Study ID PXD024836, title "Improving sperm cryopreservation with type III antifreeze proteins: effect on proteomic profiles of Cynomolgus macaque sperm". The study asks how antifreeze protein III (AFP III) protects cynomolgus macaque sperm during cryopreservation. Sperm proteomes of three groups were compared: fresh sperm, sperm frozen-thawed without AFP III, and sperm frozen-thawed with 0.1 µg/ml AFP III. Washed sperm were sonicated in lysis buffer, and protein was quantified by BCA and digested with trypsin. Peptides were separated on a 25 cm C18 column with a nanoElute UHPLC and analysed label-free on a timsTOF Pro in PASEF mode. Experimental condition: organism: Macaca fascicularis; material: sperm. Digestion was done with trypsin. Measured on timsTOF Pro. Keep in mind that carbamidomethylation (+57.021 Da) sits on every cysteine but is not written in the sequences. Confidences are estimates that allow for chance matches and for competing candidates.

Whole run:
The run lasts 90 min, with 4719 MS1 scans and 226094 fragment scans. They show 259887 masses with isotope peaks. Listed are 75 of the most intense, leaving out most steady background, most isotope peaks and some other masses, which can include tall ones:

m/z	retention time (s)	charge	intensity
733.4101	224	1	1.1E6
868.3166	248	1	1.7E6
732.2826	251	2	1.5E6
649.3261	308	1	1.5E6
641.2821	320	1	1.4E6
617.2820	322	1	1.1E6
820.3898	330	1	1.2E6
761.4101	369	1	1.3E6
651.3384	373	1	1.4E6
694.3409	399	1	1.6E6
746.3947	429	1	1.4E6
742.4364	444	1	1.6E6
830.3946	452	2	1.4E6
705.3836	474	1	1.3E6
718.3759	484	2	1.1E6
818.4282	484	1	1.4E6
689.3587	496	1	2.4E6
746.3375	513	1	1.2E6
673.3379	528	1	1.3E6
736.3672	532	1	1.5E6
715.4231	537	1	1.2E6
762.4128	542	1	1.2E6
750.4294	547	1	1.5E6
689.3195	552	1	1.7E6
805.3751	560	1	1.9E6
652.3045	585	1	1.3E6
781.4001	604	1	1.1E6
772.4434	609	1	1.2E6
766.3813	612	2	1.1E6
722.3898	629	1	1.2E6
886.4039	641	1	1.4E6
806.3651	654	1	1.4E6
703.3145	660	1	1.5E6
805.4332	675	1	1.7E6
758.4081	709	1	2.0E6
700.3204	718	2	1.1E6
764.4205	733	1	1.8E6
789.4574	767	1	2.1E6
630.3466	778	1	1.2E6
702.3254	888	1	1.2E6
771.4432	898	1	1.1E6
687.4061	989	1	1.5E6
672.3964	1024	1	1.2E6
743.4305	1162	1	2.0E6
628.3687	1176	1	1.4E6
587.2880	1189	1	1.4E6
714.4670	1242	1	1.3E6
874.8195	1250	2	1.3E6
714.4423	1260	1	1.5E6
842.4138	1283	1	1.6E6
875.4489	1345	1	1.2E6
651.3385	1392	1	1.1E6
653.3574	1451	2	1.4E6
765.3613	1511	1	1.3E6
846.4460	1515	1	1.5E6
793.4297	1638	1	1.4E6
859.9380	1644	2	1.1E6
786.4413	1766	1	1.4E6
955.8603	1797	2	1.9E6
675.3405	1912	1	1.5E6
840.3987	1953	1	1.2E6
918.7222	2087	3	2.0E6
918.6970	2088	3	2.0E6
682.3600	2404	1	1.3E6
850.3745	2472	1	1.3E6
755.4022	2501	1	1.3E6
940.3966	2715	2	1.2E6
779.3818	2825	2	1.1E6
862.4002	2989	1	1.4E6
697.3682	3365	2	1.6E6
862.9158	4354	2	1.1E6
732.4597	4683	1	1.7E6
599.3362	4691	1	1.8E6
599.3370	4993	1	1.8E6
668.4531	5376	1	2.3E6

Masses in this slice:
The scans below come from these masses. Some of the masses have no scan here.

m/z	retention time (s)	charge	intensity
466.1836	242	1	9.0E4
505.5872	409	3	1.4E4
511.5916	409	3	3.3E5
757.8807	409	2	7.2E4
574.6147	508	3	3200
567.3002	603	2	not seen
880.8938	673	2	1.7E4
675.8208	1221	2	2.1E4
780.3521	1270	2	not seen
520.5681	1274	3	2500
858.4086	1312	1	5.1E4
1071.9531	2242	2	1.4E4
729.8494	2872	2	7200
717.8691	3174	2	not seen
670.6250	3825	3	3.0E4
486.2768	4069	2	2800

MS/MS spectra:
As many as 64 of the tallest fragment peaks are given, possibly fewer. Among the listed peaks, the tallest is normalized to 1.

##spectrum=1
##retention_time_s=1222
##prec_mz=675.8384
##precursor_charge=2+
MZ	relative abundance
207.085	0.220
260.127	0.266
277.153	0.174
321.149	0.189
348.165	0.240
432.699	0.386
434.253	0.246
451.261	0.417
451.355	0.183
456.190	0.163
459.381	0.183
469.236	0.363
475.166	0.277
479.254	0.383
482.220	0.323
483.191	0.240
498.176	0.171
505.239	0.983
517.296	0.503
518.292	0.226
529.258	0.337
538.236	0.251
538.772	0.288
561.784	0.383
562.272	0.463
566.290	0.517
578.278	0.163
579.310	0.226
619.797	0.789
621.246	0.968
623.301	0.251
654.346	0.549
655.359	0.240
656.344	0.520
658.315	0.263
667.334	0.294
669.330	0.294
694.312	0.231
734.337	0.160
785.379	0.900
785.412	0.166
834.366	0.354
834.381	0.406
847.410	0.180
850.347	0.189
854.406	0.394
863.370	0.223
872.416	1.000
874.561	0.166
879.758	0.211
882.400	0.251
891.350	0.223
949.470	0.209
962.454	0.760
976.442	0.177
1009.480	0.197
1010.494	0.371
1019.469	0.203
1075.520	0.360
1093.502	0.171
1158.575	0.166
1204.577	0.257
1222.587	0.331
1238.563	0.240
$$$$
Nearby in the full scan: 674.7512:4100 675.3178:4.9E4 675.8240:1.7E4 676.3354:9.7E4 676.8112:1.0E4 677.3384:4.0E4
Proposed sequence: LDIHSMHQLEK - secure, 99%
Fragment assignments:
872.416,y7
505.239,y8^2
962.454,b8
654.346,y5
566.290,b5
517.296,y4
451.261,a4
834.381,b7
854.406,y7-H2O
479.254,b4
561.784,y9^2
1075.520,b9
529.258,b9-H2O^2
667.334,precursor-NH3^2
1204.577,b10
1009.480,y8
785.412,y6

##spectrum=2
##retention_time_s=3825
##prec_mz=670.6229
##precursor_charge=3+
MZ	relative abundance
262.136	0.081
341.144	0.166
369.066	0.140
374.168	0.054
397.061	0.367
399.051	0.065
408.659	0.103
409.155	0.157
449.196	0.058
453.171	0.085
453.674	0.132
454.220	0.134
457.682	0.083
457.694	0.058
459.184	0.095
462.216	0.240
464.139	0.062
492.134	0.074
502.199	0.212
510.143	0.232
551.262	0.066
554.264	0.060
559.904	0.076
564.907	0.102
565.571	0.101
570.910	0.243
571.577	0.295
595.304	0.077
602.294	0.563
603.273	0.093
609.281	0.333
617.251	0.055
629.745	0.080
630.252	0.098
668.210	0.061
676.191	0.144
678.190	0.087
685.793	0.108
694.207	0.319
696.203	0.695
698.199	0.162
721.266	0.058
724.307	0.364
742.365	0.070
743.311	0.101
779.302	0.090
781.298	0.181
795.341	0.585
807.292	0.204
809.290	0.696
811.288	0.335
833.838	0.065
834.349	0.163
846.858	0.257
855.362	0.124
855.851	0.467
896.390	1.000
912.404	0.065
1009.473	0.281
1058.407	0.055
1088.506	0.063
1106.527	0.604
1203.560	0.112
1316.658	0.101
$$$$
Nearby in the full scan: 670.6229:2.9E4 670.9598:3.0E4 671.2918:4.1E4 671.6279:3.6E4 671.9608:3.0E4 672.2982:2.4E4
Proposed sequence: no confident match

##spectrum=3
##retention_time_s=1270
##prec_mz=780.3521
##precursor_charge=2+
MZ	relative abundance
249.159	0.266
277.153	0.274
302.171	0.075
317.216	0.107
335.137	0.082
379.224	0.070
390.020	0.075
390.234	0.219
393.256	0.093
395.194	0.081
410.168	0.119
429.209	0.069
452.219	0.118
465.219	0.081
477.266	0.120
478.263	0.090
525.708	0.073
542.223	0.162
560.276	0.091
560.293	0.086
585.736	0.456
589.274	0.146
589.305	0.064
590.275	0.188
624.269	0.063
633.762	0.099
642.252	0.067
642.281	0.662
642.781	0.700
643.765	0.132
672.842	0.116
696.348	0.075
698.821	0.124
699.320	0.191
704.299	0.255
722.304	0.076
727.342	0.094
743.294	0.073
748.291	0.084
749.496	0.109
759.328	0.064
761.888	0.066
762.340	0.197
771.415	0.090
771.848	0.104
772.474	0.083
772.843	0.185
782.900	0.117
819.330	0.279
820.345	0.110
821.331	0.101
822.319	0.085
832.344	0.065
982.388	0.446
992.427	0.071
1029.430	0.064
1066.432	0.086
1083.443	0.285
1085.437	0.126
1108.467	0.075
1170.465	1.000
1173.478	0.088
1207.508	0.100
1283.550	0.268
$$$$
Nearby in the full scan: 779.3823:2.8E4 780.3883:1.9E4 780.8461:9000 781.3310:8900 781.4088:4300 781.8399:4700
Proposed sequence: YLISTYDDHYNR - secure, 99%
Fragment assignments:
1170.465,y9
642.781,y10^2 M+1
642.281,y10^2
585.736,y9^2
982.388,y7
1083.443,y8
819.330,y6
277.153,b2
1283.550,y10
249.159,a2
704.299,y5
390.234,b3
699.320,y11^2 M+1
542.223,y8^2
589.274,y4
698.821,y11^2
477.266,b4
410.168,y6^2
452.219,y3
771.848,precursor-NH3^2
633.762,y10-NH3^2
560.293,b5-H2O
1108.467,b9

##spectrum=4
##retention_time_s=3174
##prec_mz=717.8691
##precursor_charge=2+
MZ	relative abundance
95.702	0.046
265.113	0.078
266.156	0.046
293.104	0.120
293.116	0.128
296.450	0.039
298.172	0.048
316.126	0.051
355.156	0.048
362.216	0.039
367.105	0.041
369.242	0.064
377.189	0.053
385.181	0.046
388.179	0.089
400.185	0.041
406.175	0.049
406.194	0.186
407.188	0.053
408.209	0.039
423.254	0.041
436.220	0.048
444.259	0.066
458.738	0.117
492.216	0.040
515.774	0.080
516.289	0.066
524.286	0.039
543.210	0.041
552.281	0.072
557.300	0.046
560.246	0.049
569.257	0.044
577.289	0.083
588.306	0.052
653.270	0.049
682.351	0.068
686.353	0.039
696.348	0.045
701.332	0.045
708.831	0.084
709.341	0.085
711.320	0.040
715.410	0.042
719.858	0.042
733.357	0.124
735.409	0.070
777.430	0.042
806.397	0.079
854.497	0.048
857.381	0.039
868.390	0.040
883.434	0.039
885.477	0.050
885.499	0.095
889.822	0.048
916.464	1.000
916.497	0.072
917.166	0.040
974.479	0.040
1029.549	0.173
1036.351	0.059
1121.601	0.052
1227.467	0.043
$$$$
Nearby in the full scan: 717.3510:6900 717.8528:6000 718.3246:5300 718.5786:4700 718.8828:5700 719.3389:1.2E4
Proposed sequence: EYLIPELSSEVR - probable, 90%
Fragment assignments:
916.464,y8
406.194,b3
1029.549,y9
458.738,y8^2
388.179,b3-H2O
577.289,y5
265.113,a2

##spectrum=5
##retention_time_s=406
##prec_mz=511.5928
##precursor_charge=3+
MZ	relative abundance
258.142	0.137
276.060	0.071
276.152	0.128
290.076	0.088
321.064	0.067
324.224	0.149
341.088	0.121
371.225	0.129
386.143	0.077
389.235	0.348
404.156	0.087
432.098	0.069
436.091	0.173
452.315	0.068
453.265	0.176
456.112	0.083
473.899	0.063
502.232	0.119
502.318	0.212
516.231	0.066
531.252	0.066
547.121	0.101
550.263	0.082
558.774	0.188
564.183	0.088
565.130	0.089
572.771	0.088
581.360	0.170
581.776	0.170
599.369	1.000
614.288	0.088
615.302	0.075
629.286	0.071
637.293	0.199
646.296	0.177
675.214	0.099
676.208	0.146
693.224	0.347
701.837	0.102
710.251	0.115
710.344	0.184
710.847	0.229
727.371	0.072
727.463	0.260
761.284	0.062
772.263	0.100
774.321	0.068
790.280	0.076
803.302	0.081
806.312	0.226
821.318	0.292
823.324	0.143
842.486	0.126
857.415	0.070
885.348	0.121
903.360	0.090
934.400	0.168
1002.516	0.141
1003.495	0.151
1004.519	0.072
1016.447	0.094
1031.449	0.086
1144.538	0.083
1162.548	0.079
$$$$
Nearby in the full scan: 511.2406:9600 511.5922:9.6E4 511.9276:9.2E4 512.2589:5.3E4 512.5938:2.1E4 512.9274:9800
Proposed sequence: LKECCDKPLLEK - secure, 99%
Fragment assignments:
599.369,y5
389.235,y3
727.463,y6
710.847,y11^2 M+1
806.312,b6
502.318,y4
637.293,y10-H2O^2
710.344,y11^2
646.296,y10^2
453.265,internal PLLE
436.091,internal CCD
581.360,y5-H2O
581.776,y9^2
934.400,b7
324.224,internal PLL
1002.516,y8
258.142,y2-H2O
371.225,b3
276.152,y2
842.486,y7
701.837,y11-NH3^2
565.130,internal ECCD
564.183,internal CCDK
290.076,internal EC
572.771,b9^2
404.156,internal CDK
1031.449,b8
1144.538,b9
1162.548,y9
276.060,internal CD
452.315,internal KPLL
321.064,internal CC
531.252,b4
516.231,b8^2
473.899,y11^3

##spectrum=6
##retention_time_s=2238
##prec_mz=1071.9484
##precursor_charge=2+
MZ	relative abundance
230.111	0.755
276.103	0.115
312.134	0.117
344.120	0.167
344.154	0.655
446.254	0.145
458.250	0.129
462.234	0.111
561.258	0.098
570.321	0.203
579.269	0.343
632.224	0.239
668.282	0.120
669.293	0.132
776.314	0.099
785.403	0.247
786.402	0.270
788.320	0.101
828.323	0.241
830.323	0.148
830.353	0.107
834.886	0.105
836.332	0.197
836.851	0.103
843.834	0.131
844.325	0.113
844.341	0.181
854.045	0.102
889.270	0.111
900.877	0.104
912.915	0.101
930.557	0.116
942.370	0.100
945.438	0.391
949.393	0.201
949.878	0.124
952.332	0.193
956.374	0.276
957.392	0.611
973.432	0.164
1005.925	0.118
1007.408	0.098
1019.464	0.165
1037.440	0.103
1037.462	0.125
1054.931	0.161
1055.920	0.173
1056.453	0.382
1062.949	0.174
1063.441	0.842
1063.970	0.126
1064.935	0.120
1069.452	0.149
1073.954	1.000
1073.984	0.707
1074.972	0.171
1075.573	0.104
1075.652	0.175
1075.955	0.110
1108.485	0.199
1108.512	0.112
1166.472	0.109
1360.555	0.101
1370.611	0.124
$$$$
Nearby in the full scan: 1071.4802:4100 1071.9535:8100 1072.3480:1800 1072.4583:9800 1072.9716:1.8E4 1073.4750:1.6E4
Proposed sequence: SHSENLCQVDCQDLLNPN - secure, 99%
Fragment assignments:
1063.441,precursor-NH3^2
230.111,y2
344.154,y3
957.392,b16^2
956.374,b8
828.323,b7
570.321,y5
844.341,b14^2 M+1
1062.949,precursor-H2O^2
973.432,y8
843.834,b14^2
668.282,b6
1005.925,b17^2
1037.440,b9-H2O

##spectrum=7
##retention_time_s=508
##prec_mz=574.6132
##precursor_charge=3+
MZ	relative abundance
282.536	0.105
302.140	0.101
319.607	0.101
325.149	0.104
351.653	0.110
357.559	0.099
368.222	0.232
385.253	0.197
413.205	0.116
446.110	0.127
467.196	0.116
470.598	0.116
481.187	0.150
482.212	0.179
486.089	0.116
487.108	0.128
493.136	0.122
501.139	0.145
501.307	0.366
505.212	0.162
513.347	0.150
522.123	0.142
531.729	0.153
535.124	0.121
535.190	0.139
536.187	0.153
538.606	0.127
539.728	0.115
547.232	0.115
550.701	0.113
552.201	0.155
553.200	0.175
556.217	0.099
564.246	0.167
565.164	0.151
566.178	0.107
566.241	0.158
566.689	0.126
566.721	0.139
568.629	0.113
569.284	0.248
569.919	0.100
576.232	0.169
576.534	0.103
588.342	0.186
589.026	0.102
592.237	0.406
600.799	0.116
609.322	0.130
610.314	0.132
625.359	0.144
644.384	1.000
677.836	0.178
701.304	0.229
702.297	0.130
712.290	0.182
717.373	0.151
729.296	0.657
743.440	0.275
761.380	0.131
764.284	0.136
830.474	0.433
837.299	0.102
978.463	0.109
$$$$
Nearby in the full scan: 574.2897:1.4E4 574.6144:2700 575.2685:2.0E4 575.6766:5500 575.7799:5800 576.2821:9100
Proposed sequence: [-17.0265]-QAGQHSHYSVMKPIR - probable, 90%
Fragment assignments:
644.384,y5
729.296,b7
830.474,y7
592.237,b6
743.440,y6
368.222,y3-NH3
701.304,a7
385.253,y3
564.246,a6
505.212,b5
481.187,b9-H2O^2
513.347,y4
761.380,y13-H2O^2
609.322,y10^2
600.799,y10-NH3^2
539.728,b10^2

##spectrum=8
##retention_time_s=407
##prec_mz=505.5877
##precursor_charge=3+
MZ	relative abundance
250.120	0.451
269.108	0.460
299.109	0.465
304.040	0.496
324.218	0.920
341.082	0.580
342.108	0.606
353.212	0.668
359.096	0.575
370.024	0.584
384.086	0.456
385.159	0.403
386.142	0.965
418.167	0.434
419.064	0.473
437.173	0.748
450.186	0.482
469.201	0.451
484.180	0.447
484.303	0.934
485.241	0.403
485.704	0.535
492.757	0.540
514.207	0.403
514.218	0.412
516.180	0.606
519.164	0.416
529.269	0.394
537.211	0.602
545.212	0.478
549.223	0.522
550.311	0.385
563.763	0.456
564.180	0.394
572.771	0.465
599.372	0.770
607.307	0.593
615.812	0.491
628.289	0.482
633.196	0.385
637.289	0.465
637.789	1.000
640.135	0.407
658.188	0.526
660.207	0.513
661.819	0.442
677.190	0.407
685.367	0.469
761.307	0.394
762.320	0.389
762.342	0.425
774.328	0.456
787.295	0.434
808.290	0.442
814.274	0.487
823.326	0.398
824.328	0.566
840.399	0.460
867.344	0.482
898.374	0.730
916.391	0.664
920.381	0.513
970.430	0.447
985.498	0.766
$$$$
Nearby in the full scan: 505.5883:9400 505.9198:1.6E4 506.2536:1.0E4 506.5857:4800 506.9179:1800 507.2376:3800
Proposed sequence: unidentified

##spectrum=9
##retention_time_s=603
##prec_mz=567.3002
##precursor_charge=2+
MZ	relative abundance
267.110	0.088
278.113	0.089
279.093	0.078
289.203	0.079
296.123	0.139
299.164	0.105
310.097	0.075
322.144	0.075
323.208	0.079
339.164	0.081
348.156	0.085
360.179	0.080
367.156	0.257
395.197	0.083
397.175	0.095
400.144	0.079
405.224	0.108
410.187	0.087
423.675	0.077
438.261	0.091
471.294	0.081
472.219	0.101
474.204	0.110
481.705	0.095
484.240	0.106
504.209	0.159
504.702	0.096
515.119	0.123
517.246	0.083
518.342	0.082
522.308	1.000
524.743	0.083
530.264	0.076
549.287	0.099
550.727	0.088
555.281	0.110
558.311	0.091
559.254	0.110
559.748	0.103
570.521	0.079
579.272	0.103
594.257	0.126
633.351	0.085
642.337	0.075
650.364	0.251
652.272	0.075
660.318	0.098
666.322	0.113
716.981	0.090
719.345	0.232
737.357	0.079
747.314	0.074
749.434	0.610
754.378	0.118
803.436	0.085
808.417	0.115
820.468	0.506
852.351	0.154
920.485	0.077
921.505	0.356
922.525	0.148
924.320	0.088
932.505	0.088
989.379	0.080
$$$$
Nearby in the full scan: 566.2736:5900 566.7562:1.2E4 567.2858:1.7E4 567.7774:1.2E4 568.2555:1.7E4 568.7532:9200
Proposed sequence: DPTAVQPHLR - probable, 90%
Fragment assignments:
522.308,y4
749.434,y6
820.468,y7
367.156,b4-H2O
650.364,y5
296.123,b3-H2O
803.436,y7-NH3

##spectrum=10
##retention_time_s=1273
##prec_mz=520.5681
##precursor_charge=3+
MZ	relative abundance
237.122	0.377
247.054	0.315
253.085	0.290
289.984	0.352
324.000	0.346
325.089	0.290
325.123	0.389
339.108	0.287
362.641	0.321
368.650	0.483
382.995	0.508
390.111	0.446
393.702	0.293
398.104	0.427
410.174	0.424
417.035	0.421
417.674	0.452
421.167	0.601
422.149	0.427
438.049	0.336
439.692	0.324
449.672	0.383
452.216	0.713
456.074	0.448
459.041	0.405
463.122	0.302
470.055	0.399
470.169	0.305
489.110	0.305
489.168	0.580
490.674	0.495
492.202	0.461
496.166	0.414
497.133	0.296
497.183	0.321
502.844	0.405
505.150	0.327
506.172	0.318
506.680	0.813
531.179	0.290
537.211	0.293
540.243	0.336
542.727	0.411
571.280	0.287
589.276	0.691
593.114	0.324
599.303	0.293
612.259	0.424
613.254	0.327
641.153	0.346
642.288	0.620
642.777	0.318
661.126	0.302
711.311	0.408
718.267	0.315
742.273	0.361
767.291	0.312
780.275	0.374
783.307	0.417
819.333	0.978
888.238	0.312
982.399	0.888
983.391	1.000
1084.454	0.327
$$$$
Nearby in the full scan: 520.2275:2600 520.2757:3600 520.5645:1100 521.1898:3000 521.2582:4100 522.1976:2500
The same neutral mass as scan 3, at another charge and at about the same time. Recurring here: that scan's y4, y6, y6^2, y7 and y10^2.
Proposed sequence: YLISTYDDHYNR - uncertain, 60% or none of these - uncertain, 40%
Fragment assignments:
819.333,y6
982.399,y7
589.276,y4
642.288,y10^2
410.174,y6^2

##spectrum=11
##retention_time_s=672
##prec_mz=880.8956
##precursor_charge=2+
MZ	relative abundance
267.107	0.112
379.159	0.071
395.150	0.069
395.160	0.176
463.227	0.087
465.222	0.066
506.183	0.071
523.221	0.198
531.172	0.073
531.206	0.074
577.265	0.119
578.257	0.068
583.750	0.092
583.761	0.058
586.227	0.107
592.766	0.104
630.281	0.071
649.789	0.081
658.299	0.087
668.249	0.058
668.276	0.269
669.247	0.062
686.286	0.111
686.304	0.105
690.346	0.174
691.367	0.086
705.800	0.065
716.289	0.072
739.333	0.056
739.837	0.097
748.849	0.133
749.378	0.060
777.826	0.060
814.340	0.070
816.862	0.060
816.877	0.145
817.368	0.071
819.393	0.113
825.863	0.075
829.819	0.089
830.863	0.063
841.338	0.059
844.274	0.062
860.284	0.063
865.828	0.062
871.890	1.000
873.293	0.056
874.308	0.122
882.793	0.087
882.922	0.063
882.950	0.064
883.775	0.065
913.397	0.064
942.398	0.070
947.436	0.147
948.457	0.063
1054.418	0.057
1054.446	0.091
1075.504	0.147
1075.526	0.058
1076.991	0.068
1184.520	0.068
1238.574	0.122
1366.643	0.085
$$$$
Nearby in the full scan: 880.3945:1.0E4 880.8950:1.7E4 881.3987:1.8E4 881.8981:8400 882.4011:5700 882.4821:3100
Proposed sequence: EHQQYQQELNQMGK - secure, 99%
Fragment assignments:
871.890,precursor-H2O^2
668.276,b5-H2O
523.221,b4
395.160,b3
690.346,y6
947.436,y8
1238.574,y10
577.265,y5
819.393,y7
267.107,b2
686.286,b5
592.766,b9^2
739.837,y12-NH3^2 M+1
463.227,y4
1366.643,y11
649.789,b10^2
814.340,b6
942.398,b7
1184.520,b9
465.222,y8-H2O^2
669.247,b5-NH3
583.761,b9-H2O^2
1075.526,y9
1054.418,b8-NH3
739.333,y12-NH3^2

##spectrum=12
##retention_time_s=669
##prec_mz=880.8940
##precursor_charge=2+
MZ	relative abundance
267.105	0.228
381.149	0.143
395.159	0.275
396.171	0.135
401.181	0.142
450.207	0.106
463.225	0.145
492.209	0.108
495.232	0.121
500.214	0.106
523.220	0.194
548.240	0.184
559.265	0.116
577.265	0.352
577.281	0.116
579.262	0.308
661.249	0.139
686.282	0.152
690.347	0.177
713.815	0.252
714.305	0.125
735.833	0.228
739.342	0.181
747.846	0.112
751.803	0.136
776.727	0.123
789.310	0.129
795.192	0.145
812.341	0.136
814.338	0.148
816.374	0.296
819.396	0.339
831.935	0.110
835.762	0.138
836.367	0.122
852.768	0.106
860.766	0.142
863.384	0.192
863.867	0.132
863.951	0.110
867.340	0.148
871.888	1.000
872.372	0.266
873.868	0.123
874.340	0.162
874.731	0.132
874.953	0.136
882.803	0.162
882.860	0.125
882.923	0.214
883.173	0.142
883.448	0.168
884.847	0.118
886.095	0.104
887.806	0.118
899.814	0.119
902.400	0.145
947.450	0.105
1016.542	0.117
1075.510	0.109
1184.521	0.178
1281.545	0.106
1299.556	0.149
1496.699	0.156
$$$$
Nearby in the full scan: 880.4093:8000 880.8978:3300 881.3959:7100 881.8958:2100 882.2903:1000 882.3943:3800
Same precursor as scan 11 and at about the same time. The peaks in common include scan 11's b6, b9, y4, y5, y6, y7, y8 and y9.
Proposed sequence: EHQQYQQELNQMGK - secure, 99%
Fragment assignments:
871.888,precursor-H2O^2
577.265,y5
819.396,y7
816.374,y13^2
395.159,b3
713.815,b11^2
267.105,b2
523.220,b4
548.240,internal QQYQ
1184.521,b9
690.347,y6
686.282,b5
814.338,b6
463.225,y4
747.846,y12^2
1075.510,y9
1281.545,b10-NH3
947.450,y8

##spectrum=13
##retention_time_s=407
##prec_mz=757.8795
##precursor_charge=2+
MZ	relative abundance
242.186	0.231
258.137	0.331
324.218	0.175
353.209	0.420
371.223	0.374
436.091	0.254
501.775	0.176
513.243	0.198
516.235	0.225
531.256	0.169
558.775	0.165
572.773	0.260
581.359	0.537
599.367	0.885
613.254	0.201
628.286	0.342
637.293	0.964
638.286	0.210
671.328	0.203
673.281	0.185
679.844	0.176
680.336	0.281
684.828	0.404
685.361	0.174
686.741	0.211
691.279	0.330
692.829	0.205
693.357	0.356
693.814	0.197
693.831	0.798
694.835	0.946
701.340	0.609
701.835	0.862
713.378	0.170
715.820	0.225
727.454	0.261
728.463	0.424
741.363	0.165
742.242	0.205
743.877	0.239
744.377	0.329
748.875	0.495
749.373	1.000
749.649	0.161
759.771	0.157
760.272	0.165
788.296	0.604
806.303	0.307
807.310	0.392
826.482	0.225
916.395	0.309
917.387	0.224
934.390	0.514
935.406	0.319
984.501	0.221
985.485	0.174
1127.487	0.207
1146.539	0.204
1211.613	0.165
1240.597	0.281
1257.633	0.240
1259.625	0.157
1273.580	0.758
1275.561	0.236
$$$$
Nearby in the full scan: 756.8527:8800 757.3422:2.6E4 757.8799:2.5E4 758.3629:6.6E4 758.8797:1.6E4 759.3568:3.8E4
Proposed sequence: no reliable match

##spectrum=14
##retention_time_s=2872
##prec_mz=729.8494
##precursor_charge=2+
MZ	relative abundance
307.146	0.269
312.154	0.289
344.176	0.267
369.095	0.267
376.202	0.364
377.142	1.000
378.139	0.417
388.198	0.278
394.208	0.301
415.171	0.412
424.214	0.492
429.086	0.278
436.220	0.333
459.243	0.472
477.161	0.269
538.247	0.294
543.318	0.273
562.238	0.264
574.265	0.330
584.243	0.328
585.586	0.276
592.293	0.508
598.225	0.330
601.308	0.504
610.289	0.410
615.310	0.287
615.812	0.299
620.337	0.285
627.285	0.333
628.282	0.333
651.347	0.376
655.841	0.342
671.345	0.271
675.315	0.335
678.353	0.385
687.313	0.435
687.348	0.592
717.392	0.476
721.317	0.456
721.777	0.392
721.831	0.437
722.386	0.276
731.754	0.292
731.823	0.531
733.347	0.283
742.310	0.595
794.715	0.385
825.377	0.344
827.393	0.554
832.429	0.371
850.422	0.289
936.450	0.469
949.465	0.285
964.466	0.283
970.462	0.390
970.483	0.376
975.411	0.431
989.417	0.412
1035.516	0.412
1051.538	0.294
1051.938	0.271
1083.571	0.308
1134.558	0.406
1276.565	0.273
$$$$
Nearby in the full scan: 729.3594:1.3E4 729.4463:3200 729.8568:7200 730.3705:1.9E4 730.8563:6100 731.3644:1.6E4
Proposed sequence: NDFLHDPLSLCK - secure, 99%
Fragment assignments:
377.142,b3
742.310,b6
717.392,y6
1134.558,b10-H2O
832.429,y7
627.285,b5
615.812,y10^2 M+1
615.310,y10^2
620.337,y5
307.146,y2

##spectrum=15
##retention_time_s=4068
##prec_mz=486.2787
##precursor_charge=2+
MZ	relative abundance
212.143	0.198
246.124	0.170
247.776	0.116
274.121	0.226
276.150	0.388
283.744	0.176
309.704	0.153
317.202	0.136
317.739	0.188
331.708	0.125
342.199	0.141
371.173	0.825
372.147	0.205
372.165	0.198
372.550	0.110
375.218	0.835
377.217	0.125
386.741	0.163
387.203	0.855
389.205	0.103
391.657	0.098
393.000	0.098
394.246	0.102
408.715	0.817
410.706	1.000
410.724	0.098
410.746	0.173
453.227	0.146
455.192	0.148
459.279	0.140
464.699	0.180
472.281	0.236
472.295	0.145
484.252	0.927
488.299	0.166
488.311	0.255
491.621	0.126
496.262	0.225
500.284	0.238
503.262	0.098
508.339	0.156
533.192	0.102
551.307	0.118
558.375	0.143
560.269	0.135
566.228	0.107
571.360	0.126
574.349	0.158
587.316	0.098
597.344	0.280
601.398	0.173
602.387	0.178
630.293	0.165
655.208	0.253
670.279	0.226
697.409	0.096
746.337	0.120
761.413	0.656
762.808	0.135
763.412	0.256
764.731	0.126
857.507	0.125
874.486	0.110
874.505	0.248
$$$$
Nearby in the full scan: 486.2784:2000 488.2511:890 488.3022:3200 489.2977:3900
Proposed sequence: PLCIIVEK - secure, 99%
Fragment assignments:
484.252,b4
387.203,internal LCI
375.218,y3
371.173,b3
761.413,y6
276.150,y2
597.344,b5
488.311,y4
874.505,y7
500.284,internal LCII
601.398,y5
342.199,internal IVE

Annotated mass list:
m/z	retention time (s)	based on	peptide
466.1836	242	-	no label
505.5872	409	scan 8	no label
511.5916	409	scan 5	LKECCDKPLLEK
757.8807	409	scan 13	no label
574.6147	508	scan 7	[-17.0265]-QAGQHSHYSVMKPIR
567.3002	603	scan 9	DPTAVQPHLR
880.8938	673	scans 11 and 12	EHQQYQQELNQMGK
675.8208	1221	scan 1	LDIHSMHQLEK
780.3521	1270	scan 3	YLISTYDDHYNR
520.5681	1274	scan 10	YLISTYDDHYNR (uncertain)
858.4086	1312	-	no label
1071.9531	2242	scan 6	SHSENLCQVDCQDLLNPN
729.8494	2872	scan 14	NDFLHDPLSLCK
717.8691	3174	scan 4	EYLIPELSSEVR
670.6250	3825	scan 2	no label
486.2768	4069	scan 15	PLCIIVEK